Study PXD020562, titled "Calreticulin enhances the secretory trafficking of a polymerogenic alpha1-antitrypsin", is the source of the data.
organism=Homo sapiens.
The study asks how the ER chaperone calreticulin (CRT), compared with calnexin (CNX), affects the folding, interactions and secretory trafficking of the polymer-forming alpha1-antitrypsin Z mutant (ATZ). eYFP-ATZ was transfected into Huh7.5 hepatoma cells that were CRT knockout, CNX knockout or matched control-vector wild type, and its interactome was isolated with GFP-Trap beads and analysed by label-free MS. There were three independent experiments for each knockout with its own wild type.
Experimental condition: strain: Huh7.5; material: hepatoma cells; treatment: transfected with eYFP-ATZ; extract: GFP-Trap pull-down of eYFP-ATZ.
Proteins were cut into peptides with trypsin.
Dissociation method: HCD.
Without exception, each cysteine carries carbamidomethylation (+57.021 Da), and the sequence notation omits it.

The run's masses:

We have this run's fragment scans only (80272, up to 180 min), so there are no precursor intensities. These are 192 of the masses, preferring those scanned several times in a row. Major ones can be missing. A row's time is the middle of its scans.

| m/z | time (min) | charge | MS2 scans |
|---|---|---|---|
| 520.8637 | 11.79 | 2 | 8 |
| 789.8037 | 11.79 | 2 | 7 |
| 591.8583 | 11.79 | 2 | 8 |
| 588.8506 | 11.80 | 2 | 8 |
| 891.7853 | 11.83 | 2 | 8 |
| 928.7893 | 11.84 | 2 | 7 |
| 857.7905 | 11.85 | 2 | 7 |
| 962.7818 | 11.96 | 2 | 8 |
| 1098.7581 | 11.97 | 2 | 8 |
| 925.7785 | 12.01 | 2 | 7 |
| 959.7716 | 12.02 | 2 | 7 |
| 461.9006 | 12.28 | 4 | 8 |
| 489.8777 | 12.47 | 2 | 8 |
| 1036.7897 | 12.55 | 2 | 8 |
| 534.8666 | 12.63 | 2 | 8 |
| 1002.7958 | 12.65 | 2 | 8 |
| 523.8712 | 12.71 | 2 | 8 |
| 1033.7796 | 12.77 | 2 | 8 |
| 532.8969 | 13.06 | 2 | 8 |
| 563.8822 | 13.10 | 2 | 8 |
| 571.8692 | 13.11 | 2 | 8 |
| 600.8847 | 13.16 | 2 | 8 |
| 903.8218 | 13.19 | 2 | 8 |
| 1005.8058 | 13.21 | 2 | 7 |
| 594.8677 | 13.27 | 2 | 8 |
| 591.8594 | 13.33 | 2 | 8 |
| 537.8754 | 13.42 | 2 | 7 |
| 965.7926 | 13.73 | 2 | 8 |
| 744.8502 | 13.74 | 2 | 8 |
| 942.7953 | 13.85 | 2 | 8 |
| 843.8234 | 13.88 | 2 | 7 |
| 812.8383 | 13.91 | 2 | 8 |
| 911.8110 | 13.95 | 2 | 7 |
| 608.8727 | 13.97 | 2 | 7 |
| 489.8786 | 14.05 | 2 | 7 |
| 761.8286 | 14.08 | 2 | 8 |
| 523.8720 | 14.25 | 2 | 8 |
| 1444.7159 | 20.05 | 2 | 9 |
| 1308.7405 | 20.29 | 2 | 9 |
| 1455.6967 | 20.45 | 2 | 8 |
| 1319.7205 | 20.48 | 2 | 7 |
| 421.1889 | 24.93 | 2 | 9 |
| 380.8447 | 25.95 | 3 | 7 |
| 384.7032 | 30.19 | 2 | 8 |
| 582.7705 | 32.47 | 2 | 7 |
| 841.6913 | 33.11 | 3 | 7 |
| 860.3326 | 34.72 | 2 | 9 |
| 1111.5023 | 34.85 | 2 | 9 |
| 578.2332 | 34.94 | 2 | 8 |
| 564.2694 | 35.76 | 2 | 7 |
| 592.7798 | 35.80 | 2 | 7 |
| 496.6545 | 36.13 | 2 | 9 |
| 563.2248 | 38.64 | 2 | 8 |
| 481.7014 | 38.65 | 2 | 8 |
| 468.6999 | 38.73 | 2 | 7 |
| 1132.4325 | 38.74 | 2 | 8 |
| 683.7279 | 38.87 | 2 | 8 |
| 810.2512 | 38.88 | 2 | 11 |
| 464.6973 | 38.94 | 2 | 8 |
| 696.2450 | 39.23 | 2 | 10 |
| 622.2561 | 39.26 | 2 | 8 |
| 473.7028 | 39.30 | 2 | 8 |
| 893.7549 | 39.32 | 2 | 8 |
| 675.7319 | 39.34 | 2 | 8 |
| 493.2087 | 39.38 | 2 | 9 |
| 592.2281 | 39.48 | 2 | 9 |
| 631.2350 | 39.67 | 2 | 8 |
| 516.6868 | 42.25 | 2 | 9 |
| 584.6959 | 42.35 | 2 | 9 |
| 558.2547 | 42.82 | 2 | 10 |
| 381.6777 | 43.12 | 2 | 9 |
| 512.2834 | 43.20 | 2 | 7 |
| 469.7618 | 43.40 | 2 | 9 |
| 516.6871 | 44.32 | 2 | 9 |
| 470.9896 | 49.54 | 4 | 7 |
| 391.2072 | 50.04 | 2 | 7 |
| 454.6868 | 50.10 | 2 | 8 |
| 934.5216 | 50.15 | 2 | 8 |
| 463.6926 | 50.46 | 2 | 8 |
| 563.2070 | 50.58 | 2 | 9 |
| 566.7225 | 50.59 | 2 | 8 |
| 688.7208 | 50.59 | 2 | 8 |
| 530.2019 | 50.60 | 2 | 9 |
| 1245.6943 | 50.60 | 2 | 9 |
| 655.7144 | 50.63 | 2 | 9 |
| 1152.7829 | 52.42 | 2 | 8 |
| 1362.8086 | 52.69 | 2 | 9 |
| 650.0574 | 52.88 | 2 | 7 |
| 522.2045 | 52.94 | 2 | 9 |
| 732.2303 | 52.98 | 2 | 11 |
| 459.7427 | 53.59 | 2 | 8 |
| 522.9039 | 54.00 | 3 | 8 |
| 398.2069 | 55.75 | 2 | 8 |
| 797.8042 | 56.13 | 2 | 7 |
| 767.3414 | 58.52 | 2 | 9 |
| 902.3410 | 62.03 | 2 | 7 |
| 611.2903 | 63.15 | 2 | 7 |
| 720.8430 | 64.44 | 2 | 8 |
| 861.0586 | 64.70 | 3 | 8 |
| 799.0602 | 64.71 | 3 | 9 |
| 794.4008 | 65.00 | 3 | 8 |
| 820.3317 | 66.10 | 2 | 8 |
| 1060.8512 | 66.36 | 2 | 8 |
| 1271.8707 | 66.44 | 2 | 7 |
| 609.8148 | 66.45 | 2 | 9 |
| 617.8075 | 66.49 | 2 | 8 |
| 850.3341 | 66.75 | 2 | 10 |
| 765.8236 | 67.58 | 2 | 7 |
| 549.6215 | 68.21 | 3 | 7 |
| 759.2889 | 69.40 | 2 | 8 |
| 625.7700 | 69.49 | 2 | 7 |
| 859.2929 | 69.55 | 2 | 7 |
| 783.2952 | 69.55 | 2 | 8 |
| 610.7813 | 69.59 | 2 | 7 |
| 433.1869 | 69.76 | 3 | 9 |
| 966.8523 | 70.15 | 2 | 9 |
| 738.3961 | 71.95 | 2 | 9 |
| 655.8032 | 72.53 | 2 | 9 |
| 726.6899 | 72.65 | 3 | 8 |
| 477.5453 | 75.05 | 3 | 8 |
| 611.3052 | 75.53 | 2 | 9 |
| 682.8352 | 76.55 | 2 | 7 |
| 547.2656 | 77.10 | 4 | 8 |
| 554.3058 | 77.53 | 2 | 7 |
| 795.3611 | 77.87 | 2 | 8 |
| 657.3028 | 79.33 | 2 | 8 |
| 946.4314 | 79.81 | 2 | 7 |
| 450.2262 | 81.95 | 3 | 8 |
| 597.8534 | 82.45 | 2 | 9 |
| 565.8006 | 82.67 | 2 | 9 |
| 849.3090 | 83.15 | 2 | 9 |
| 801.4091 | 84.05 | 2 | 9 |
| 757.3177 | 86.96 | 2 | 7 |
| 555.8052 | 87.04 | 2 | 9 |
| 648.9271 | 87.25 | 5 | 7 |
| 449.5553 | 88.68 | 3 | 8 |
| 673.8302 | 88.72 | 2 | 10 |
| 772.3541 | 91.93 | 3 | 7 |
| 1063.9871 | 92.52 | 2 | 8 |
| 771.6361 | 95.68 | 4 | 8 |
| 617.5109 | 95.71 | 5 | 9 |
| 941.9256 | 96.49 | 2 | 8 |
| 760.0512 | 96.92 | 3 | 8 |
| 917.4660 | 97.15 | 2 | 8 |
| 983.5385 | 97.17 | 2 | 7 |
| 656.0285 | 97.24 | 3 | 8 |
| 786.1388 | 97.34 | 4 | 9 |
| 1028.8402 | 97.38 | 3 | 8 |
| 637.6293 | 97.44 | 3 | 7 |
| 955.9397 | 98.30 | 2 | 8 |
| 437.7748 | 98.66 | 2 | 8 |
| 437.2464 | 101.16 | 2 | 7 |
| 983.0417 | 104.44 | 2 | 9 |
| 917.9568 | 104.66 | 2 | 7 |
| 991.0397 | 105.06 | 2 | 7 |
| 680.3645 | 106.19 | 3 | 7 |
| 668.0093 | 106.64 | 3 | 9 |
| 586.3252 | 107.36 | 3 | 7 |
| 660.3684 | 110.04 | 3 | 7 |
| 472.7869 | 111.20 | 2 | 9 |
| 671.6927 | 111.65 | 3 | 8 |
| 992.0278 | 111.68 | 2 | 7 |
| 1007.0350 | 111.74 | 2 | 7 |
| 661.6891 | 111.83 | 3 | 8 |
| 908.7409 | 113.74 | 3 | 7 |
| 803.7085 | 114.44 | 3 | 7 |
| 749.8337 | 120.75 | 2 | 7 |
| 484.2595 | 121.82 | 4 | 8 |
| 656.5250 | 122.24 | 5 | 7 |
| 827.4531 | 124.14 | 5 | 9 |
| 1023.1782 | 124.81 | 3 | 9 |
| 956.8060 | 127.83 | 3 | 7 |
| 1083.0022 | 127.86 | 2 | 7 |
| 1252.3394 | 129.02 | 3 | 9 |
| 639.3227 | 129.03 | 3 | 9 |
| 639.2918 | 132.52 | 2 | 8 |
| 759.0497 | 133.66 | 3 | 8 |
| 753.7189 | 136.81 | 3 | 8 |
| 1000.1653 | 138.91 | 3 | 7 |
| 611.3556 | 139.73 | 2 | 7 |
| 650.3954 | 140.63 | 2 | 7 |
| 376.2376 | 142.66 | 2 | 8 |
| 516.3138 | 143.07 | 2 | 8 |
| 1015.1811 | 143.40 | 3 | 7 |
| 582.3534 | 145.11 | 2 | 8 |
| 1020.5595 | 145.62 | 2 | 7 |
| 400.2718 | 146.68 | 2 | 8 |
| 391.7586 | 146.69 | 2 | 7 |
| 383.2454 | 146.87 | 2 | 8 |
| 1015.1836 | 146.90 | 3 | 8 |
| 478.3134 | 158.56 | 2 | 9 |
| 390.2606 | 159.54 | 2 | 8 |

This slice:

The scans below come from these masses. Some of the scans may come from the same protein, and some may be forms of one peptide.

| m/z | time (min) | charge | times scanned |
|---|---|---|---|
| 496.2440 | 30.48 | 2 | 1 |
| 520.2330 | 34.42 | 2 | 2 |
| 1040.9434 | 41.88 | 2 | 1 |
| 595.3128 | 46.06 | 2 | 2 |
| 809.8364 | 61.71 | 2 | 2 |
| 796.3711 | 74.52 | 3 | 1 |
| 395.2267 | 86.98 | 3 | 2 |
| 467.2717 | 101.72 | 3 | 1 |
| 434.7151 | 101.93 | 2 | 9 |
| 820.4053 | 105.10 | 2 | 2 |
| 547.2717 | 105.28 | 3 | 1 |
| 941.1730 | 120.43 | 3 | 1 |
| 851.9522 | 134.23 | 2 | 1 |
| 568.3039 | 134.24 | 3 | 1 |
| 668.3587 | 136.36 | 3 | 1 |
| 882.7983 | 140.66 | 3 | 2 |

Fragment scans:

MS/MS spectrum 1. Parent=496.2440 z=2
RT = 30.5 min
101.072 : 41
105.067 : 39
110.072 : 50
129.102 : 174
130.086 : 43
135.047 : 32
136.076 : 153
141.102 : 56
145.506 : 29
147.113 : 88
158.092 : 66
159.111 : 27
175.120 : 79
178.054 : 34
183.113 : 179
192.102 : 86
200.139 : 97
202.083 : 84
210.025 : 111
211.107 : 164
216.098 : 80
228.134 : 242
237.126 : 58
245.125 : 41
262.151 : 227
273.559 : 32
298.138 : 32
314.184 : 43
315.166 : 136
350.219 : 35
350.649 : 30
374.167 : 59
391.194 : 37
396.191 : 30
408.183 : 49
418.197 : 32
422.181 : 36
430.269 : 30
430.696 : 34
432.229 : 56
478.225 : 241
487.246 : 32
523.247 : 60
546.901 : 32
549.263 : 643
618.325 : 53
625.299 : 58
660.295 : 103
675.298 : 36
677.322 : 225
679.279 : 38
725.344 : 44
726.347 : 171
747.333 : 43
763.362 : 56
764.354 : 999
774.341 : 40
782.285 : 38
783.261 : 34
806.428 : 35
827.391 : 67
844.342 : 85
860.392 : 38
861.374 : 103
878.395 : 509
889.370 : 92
Annotated peaks:
- y7, 764.354
- y5, 549.263
- y8, 878.395
- b2, 228.134
- y4, 478.225
- y2, 262.151
- y6, 677.322
- b2-NH3, 211.107
- b3, 315.166
- y8-NH3, 861.374
- y6-NH3, 660.295
- a2, 200.139
- internal NS, 202.083
- internal SQ, 216.098
- y1, 175.120
- y1-NH3, 158.092
- y3-NH3, 374.167
- y7-NH3, 747.333
- imm(Q), 101.072
- y2-NH3, 245.125
- y8-H2O, 860.392
- y3, 391.194
- y8-H2O++, 430.696
- b3-NH3, 298.138
Possible peptides: {"INSQASESR": 0.99}

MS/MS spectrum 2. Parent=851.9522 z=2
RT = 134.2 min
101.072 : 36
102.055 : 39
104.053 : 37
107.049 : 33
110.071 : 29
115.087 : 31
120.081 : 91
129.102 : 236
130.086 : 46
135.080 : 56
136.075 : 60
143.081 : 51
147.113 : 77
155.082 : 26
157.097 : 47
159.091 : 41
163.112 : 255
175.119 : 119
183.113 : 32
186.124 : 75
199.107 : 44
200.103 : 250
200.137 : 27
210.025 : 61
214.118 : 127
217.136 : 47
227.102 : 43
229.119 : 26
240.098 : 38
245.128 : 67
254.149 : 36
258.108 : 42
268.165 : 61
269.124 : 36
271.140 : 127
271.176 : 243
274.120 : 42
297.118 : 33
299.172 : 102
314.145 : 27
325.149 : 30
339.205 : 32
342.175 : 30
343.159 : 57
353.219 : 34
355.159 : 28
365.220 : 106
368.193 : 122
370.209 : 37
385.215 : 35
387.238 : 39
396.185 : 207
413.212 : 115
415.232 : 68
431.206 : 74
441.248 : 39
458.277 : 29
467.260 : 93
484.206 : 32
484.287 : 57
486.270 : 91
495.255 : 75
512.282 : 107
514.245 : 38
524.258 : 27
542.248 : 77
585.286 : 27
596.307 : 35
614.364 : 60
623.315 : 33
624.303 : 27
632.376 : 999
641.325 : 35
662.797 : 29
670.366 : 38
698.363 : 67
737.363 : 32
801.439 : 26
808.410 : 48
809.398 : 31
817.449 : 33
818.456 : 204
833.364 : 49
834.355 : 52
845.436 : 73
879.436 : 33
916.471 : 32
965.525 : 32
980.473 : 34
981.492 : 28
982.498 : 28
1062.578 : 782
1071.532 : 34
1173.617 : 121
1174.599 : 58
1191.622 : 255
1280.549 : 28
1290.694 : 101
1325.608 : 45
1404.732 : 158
Annotated peaks:
- y6, 632.376
- y9, 1062.578
- y10, 1191.622
- b3, 200.103
- a4, 271.176
- y1-H2O, 129.102
- b5-NH3, 396.185
- y7, 818.456
- y12, 1404.732
- internal GVN, 271.140
- internal VN, 214.118
- y10-H2O, 1173.617
- b5, 413.212
- b6, 512.282
- y3, 365.220
- b4, 299.172
- y11, 1290.694
- imm(F), 120.081
- internal PGLFA, 486.270
- y1, 147.113
- internal VN-CO, 186.124
- b6-NH3, 495.255
- internal PFW, 431.206
- internal PGLF, 415.232
- internal PF, 245.128
- internal PFWPGL, 698.363
- internal PGL, 268.165
- y10-NH3, 1174.599
- a6, 484.287
- internal NVE, 343.159
- b2, 143.081
- internal GV, 157.097
- internal PF-CO, 217.136
- y1-NH3, 130.086
- internal EP-CO, 199.107
- internal EP, 227.102
- imm(W), 159.091
- imm(E), 102.055
- internal GVNV, 370.209
- b7, 641.325
- b10, 1071.532
- b7-H2O, 623.315
- y8, 965.525
- a2, 115.087
- internal NVE-H2O, 325.149
- internal AGVN, 342.175
- b7-NH3, 624.303
- internal PFWPG, 585.286
- internal VE, 229.119
- internal PG, 155.082
Possible peptides: {"AAGVNVEPFWPGLFAK": 0.99}

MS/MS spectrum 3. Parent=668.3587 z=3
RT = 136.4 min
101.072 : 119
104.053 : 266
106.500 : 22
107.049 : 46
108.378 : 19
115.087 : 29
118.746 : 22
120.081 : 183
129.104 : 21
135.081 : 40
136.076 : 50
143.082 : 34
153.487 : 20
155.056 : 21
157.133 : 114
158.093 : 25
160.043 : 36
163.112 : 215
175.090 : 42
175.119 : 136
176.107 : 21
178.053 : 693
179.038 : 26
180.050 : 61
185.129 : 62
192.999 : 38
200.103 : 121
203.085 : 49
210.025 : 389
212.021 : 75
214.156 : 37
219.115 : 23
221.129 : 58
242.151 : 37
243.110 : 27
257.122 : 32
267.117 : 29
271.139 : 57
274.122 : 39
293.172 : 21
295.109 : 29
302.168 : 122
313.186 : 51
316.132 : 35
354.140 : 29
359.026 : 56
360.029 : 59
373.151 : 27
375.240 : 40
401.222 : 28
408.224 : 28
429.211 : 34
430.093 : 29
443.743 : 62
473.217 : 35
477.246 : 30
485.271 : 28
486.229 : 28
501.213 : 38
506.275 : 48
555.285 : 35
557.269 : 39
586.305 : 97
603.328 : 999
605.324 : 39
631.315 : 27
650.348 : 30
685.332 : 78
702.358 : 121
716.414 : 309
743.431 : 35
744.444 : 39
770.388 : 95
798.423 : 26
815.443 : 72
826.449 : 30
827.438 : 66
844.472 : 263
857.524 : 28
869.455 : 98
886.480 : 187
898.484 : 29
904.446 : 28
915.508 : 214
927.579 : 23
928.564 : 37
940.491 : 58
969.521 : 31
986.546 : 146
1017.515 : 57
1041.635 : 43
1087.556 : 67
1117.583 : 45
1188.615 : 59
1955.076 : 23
Annotated peaks:
- y5, 603.328
- y6, 716.414
- imm(M), 104.053
- y7, 844.472
- y8, 915.508
- b8, 886.480
- imm(F), 120.081
- y9, 986.546
- y1, 175.119
- y5++, 302.168
- b6, 702.358
- internal AQ, 200.103
- imm(Q), 101.072
- a2, 157.133
- b8-NH3, 869.455
- y5-NH3, 586.305
- b6-NH3, 685.332
- b7, 815.443
- y7-NH3, 827.438
- b2, 185.129
- y11, 1188.615
- internal AAQ, 271.139
- b9, 1017.515
- b3, 313.186
- internal AM, 203.085
- y4, 506.275
- y10, 1117.583
- internal AM-CO, 175.090
- y3, 375.240
- internal AMA, 274.122
- internal LQ-CO, 214.156
- internal LQ, 242.151
- b5, 555.285
- internal PMS, 316.132
- internal AA, 143.082
- y9-NH3, 969.521
- y8-NH3, 898.484
- internal AA-CO, 115.087
- internal QN, 243.110
- b7-NH3, 798.423
- y1-NH3, 158.093
Possible peptides: {"ALQQNFLAMAAQLPMSIR": 0.99}

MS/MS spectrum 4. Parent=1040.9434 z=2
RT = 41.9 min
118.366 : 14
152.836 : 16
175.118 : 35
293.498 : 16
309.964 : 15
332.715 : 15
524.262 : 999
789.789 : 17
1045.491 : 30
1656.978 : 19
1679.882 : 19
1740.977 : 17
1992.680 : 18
Annotated peaks: no ion series assigned
Possible peptides: no confident match

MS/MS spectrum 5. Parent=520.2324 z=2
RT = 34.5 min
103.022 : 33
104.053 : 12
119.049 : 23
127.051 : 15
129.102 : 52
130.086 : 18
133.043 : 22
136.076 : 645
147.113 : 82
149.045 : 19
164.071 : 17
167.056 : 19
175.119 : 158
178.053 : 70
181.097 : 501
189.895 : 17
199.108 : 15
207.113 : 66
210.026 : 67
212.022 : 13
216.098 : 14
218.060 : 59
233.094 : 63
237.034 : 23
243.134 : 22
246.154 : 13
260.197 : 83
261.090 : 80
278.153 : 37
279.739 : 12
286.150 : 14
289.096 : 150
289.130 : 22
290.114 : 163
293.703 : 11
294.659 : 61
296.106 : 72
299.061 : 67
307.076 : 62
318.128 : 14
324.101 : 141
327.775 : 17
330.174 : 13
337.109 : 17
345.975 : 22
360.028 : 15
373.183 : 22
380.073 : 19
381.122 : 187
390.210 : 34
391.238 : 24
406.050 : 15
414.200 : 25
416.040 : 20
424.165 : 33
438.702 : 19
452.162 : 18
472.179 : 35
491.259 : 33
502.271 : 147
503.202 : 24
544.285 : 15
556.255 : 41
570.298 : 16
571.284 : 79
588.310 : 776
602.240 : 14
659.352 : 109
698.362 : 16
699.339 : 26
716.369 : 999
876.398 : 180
Annotated peaks:
- y6, 716.369
- imm(Y), 136.076
- y7, 876.398
- y1, 175.119
- b2, 324.101
- a2, 296.106
- y6-NH3, 699.339
- y3-H2O, 373.183
- imm(C(cam)), 133.043
- y7++, 438.702
- y6-H2O, 698.362
Possible peptides: {"YCPDLESR": 0.65}

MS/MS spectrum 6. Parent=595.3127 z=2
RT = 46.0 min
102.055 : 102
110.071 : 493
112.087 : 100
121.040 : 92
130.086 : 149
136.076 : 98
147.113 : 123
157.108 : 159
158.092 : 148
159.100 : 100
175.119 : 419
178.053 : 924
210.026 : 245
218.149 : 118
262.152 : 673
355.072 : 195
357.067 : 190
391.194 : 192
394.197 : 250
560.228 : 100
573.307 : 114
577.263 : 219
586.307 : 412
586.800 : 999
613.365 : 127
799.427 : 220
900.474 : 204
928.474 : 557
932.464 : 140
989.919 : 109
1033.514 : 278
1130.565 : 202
Annotated peaks:
- precursor-NH3++, 586.800
- y2, 262.152
- b8, 928.474
- y1, 175.119
- precursor-H2O++, 586.307
- y9, 1033.514
- b7, 799.427
- y5, 577.263
- a8, 900.474
- y3, 391.194
- y1-H2O, 157.108
- y1-NH3, 158.092
- y8, 932.464
- b5, 613.365
- imm(E), 102.055
- y5-NH3, 560.228
- imm(R-NH3), 112.087
Possible peptides: {"RTLLEGEESR": 0.99}

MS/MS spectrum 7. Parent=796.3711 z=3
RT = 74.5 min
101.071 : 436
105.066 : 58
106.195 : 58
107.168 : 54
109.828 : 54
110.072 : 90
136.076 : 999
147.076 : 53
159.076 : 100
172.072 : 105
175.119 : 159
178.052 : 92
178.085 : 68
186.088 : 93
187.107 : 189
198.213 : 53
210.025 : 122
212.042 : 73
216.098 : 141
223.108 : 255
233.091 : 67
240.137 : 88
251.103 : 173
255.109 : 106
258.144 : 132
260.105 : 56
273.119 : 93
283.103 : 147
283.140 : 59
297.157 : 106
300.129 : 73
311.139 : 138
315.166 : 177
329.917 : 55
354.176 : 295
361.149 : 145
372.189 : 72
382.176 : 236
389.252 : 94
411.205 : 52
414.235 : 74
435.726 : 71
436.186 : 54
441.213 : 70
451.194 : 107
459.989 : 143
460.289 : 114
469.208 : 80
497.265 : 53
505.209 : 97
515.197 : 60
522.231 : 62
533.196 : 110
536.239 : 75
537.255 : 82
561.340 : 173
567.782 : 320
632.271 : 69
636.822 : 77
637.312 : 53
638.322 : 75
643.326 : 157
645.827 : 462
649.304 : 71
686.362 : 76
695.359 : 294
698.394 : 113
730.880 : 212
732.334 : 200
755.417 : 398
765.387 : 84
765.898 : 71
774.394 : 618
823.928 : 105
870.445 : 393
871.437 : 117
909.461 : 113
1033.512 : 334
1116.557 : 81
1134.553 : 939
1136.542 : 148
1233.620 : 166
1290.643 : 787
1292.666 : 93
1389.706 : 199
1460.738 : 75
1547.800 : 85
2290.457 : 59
Annotated peaks: no ion series assigned
Possible peptides: not identified

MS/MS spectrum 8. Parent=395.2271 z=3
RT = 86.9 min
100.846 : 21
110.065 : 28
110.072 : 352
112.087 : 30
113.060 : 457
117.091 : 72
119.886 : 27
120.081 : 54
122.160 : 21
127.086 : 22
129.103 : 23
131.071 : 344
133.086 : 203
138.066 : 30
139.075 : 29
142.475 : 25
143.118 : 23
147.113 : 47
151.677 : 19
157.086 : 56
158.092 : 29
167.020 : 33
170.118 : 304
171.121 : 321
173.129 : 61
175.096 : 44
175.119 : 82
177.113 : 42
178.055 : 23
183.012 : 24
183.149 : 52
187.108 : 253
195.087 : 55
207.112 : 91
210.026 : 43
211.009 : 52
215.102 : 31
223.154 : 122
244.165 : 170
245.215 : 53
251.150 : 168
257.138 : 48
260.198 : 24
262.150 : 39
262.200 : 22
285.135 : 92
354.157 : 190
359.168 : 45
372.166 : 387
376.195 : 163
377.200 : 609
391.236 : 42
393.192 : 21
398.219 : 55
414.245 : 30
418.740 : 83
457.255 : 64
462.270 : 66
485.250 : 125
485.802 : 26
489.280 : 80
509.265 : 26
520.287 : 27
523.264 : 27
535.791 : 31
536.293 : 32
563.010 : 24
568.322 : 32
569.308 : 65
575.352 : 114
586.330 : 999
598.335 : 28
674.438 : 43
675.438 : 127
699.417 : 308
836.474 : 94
Annotated peaks:
- y5, 586.330
- internal SFH, 372.166
- imm(H), 110.072
- y6, 699.417
- internal SFH-H2O, 354.157
- y3, 376.195
- b4, 485.250
- y7, 836.474
- y7++, 418.740
- y1, 175.119
- y4, 489.280
- y5-NH3, 569.308
- a4, 457.255
- a2, 173.129
- internal FHL, 398.219
- imm(F), 120.081
- y3-NH3, 359.168
- y2, 262.150
- y9++ M+1, 536.293
- y5-H2O, 568.322
- y9++, 535.791
- imm(R-NH3), 112.087
- y1-NH3, 158.092
- b5, 598.335
Possible peptides: {"ISFHLPINSR": 0.90}

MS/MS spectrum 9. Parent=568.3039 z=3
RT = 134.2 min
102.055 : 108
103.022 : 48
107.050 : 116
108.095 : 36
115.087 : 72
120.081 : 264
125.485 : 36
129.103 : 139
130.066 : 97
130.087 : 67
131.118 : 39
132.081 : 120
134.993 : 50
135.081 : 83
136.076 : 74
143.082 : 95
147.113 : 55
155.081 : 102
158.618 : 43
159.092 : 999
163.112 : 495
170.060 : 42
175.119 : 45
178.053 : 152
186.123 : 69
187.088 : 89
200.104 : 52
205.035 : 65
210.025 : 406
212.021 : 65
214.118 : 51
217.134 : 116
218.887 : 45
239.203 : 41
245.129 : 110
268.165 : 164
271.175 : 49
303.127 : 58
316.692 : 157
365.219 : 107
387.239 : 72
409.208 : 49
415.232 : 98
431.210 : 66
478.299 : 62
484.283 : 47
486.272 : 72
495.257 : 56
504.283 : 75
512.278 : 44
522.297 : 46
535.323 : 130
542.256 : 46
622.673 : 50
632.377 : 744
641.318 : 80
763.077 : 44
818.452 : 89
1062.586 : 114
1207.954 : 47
The same neutral mass as scan 2, in a different charge state and at about the same time. The peaks in common include scan 2's b3, b6, b7, y1, y3, y6, y7 and y9.
Annotated peaks:
- imm(W), 159.092
- y6, 632.377
- imm(F), 120.081
- y5++, 268.165
- y6++, 316.692
- y1-H2O, 129.103
- y5, 535.323
- internal PF-CO, 217.134
- y9, 1062.586
- internal PF, 245.129
- imm(E), 102.055
- y3, 365.219
- internal PG, 155.081
- internal PGLF, 415.232
- b2, 143.082
- y7, 818.452
- b7, 641.318
- a2, 115.087
- internal PGLFA, 486.272
- internal VN-CO, 186.123
- y1-NH3, 130.087
- internal PFW, 431.210
- y4, 478.299
- b6-NH3, 495.257
- y1, 147.113
- b3, 200.104
- internal VN, 214.118
- b6, 512.278
Possible peptides: {"AAGVNVEPFWPGLFAK": 0.99}

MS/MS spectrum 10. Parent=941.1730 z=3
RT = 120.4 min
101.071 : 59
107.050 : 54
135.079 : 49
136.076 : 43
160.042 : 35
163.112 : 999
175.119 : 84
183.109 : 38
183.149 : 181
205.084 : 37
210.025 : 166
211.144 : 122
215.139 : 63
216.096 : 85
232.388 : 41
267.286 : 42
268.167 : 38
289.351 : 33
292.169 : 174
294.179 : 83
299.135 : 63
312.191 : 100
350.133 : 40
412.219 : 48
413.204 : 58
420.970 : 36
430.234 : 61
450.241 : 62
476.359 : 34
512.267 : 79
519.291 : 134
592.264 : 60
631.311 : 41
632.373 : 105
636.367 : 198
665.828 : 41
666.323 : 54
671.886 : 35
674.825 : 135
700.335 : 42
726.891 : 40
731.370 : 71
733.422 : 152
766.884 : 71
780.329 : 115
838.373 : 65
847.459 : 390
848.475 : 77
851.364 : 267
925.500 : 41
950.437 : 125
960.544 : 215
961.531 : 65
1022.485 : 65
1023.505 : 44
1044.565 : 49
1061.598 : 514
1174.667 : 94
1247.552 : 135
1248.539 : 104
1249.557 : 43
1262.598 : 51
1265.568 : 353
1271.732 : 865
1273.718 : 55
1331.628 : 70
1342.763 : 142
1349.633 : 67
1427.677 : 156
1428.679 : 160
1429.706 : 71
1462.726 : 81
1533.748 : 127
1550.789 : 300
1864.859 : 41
Annotated peaks:
- y12, 1271.732
- y10, 1061.598
- y8, 847.459
- b15, 1550.789
- y9, 960.544
- y12++, 636.367
- internal PI-CO, 183.149
- y7, 733.422
- y13, 1342.763
- b13-H2O++, 674.825
- y5, 519.291
- b15-NH3, 1533.748
- internal PI, 211.144
- y6, 632.373
- internal PIT, 312.191
- y11, 1174.667
- b2, 216.096
- y1, 175.119
- internal PIT-H2O, 294.179
- b14-NH3, 1462.726
- b5-NH3, 512.267
- b14-H2O++, 731.370
- b15-H2O++, 766.884
- b13-NH3, 1349.633
- internal TL, 215.139
- b3-H2O, 299.135
- b4, 430.234
- a1, 101.071
- b4-NH3, 413.204
- b12-NH3, 1262.598
- y10-NH3, 1044.565
- b4-H2O, 412.219
- b12-H2O++, 631.311
- y13++, 671.886
Possible peptides: {"QSTLVIAEHANDSLAPITLNTITAATR": 0.90}

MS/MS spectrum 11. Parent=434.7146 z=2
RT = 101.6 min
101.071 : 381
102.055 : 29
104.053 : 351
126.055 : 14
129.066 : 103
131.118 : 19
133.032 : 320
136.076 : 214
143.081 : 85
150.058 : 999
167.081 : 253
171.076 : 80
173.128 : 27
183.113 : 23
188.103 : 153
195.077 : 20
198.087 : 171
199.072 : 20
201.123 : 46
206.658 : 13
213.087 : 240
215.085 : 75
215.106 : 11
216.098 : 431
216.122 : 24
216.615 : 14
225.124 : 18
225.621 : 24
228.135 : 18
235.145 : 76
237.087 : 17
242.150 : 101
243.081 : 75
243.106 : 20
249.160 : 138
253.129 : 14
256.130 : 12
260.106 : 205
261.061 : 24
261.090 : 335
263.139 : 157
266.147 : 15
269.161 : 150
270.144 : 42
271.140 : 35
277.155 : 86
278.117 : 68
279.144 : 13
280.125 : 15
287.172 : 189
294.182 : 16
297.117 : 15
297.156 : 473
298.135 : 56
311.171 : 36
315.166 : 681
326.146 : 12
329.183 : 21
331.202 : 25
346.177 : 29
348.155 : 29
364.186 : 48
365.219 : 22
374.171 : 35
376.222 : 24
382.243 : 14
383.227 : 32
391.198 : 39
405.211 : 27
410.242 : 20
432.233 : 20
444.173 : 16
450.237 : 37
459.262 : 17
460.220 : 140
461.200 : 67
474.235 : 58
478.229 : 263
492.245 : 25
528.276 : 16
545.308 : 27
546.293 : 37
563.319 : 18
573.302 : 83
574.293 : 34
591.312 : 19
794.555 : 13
Annotated peaks:
- b2-NH3, 261.090
- b4, 478.229
- imm(Y), 136.076
- b2-H2O, 260.106
- b4-H2O, 460.220
- y5-H2O, 573.302
- b2, 278.117
- b4-NH3, 461.200
- b3, 391.198
- a4, 450.237
- b3-NH3, 374.171
- y5-NH3, 574.293
- imm(E), 102.055
- y5, 591.312
Possible peptides: {"YNLSSER": 0.55}

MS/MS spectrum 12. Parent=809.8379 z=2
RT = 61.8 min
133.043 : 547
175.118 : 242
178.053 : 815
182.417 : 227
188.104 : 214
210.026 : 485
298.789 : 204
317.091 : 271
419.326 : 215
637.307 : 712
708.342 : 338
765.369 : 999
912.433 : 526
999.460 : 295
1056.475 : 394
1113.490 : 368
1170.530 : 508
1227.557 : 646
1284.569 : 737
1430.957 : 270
Annotated peaks:
- y9, 765.369
- y16, 1284.569
- y7, 637.307
- y15, 1227.557
- imm(C(cam)), 133.043
- y10, 912.433
- y14, 1170.530
- y12, 1056.475
- y13, 1113.490
- y8, 708.342
- y11, 999.460
- b3-H2O, 317.091
- y1, 175.118
Possible peptides: {"SSCGGGGGSFGAGGGFGSR": 0.99}

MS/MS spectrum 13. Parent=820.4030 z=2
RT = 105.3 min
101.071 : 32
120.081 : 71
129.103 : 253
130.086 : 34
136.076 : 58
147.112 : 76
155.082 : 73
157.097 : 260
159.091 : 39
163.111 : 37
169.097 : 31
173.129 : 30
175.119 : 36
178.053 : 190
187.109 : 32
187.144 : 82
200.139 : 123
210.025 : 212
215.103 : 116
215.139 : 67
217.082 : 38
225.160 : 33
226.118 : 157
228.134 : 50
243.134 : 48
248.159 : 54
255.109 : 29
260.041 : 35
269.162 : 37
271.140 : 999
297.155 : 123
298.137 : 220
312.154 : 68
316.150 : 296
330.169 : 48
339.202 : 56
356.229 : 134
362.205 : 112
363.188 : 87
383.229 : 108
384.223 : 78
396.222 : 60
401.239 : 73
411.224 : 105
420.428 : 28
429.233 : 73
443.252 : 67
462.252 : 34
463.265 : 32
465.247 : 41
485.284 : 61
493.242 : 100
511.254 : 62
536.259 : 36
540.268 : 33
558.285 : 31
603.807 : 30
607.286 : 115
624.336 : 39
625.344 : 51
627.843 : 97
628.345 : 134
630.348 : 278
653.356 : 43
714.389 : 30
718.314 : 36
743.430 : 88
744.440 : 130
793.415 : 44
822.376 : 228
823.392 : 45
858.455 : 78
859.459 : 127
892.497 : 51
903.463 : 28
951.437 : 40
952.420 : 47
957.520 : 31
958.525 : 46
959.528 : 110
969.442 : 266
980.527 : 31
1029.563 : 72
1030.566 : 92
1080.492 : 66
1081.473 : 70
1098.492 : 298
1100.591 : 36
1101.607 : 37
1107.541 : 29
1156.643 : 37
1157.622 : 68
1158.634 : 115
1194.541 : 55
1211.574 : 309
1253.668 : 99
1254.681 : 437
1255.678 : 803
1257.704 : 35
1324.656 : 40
Annotated peaks:
- y10, 1211.574
- y9, 1098.492
- b3, 316.150
- y8, 969.442
- y1-H2O, 129.103
- y7, 822.376
- b3-H2O, 298.137
- b2, 215.103
- y5, 607.286
- y3, 362.205
- b4-H2O, 411.224
- y4, 493.242
- y1, 147.112
- b4, 429.233
- a4, 401.239
- imm(F), 120.081
- internal DTIL, 443.252
- y10-NH3, 1194.541
- y2, 248.159
- y8-NH3, 952.420
- b6-H2O, 653.356
- y11, 1324.656
- y8-H2O, 951.437
- y6-NH3, 718.314
- y1-NH3, 130.086
- imm(Q), 101.071
- a2, 187.109
Possible peptides: {"VDTILEFSQNMNTK": 0.99}
Looks chimeric with: GVNLPGAAVDLPAVSEK [z=2] - b2 157.097, b3 271.140, y3 363.188, b4 384.223, y4 462.252, y6 630.348, y7 743.430, y8 858.455, y9 957.520, y13 1253.668

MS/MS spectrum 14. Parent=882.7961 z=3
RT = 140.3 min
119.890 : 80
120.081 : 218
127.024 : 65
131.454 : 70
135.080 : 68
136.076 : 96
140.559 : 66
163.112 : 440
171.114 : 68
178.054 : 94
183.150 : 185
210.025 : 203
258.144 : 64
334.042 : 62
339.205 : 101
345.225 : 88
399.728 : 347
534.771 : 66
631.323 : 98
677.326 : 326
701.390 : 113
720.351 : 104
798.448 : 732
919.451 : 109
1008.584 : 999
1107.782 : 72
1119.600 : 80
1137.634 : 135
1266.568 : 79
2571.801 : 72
Annotated peaks:
- y10, 1008.584
- y8, 798.448
- y8++, 399.728
- internal PGFFLD, 677.326
- imm(F), 120.081
- y11, 1137.634
- y7, 701.390
- b7, 720.351
- b4-H2O, 339.205
- imm(Y), 136.076
- y3, 345.225
- y11-H2O, 1119.600
- b2, 171.114
- b3, 258.144
Possible peptides: {"VASVYEAPGFFLDLEPIPGALDAVR": 0.90}

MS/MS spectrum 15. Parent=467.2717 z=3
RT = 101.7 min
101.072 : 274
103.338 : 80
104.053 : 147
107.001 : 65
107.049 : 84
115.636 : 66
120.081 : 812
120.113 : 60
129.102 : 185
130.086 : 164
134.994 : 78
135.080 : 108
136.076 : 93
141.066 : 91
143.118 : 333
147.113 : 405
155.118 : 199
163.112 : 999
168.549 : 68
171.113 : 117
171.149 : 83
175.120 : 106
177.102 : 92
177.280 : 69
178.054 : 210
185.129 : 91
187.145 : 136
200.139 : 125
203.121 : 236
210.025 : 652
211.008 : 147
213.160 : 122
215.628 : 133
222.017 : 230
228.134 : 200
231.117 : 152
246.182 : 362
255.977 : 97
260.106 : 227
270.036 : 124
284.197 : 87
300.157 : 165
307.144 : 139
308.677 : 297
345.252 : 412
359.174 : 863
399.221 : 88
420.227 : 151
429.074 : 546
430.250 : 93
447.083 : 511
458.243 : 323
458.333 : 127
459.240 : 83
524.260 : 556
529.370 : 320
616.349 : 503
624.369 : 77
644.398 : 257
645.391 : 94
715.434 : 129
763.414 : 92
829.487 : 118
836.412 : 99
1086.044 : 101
Annotated peaks:
- b3, 359.174
- y3, 345.252
- y1, 147.113
- y2, 246.182
- b4, 458.243
- y5, 529.370
- imm(Q), 101.072
- y6, 644.398
- a2, 203.121
- y1-H2O, 129.102
- internal DAI, 300.157
- y1-NH3, 130.086
- b2, 231.117
- imm(M), 104.053
- y7, 715.434
- y4, 458.333
- a4, 430.250
- internal DAIV, 399.221
- internal AIV, 284.197
Possible peptides: {"VMQVLNADAIVVK": 0.99}

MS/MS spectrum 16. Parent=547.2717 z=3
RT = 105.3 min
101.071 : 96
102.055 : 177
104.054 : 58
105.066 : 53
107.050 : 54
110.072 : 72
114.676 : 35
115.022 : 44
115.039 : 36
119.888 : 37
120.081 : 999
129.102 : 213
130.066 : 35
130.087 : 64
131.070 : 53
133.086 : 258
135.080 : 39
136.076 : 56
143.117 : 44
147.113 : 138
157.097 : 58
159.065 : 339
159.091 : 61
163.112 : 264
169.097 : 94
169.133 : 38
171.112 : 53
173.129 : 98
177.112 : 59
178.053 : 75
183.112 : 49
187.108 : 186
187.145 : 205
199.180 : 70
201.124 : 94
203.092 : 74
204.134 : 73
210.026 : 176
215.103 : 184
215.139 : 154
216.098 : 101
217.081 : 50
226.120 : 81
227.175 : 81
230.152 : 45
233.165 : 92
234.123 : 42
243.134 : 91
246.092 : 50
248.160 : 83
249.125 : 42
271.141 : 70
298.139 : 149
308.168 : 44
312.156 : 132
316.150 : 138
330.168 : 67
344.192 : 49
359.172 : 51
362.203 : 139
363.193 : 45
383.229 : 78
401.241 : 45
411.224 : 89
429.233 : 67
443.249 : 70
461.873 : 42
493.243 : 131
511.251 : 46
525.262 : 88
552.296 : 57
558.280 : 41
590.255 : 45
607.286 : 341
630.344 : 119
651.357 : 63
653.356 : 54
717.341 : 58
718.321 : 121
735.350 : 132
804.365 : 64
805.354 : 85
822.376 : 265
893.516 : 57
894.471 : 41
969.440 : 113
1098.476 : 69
Same neutral mass as scan 13, at another charge and at about the same time. The peaks in common include scan 13's y1, y2, y3, y4, y5, y7, y8 and y9.
Annotated peaks:
- imm(F), 120.081
- y5, 607.286
- y7, 822.376
- y1-H2O, 129.102
- internal TI-CO, 187.145
- a2, 187.108
- b2, 215.103
- imm(E), 102.055
- internal TI, 215.139
- b3-H2O, 298.139
- y3, 362.203
- y1, 147.113
- b3, 316.150
- internal DTI-H2O, 312.156
- y6, 735.350
- y4, 493.243
- y6-NH3, 718.321
- y8, 969.440
- internal SQ, 216.098
- imm(Q), 101.071
- internal LE, 243.134
- b4-H2O, 411.224
- y7-NH3, 805.354
- y2, 248.160
- internal IL, 227.175
- internal IL-CO, 199.180
- internal DTIL, 443.249
- y9, 1098.476
- internal DTI, 330.168
- b4, 429.233
- y7-H2O, 804.365
- y1-NH3, 130.087
- y6-H2O, 717.341
- imm(M), 104.054
- b6-H2O, 653.356
- y6-H2O++, 359.172
- internal NM, 246.092
- internal DT, 217.081
- y3-H2O, 344.192
- a4, 401.241
- y5-NH3, 590.255
- y2-H2O, 230.152
Possible peptides: {"VDTILEFSQNMNTK": 0.99}

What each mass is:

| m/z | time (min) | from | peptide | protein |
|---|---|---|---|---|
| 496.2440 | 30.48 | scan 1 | INSQASESR | ARID3A |
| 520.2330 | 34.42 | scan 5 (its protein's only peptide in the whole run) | YCPDLESR (uncertain) | ZFP14, if the peptide is right (rests on one peptide) |
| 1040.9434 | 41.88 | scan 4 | unknown | - |
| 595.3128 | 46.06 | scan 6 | RTLLEGEESR | KRT1 (or a close relative), a contaminant |
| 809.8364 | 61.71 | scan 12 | SSCGGGGGSFGAGGGFGSR | KRT1 (or a close relative), a contaminant |
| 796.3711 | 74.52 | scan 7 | unknown | - |
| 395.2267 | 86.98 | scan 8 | ISFHLPINSR | TMED10 |
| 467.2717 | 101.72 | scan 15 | VMQVLNADAIVVK | SND1 |
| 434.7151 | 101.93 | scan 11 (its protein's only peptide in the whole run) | YNLSSER (uncertain) | LRP2, if the peptide is right (rests on one peptide) |
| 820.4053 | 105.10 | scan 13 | VDTILEFSQNMNTK | XPO1 |
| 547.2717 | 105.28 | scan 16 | VDTILEFSQNMNTK | XPO1 |
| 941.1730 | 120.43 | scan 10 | QSTLVIAEHANDSLAPITLNTITAATR | ETFA |
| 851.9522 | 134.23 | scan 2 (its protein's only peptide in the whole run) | AAGVNVEPFWPGLFAK | RPLP1 (rests on one peptide) |
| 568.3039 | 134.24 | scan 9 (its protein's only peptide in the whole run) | AAGVNVEPFWPGLFAK | RPLP1 (rests on one peptide) |
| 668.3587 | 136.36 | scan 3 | ALQQNFLAMAAQLPMSIR | ARID3A |
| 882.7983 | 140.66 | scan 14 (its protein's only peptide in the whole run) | VASVYEAPGFFLDLEPIPGALDAVR | NT5C (rests on one peptide) |

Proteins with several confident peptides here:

- Scans 1 and 3: 2 peptides of AT-rich interactive domain-containing protein 3A (ARID3A, Q99856). These scans cover residues 477-503 of its 593 residues.
- Scans 6 and 12: 2 peptides of Keratin, type II cytoskeletal 1 (KRT1, P04264), a common contaminant. These scans cover residues 47-65 and 483-492 of its 644 residues.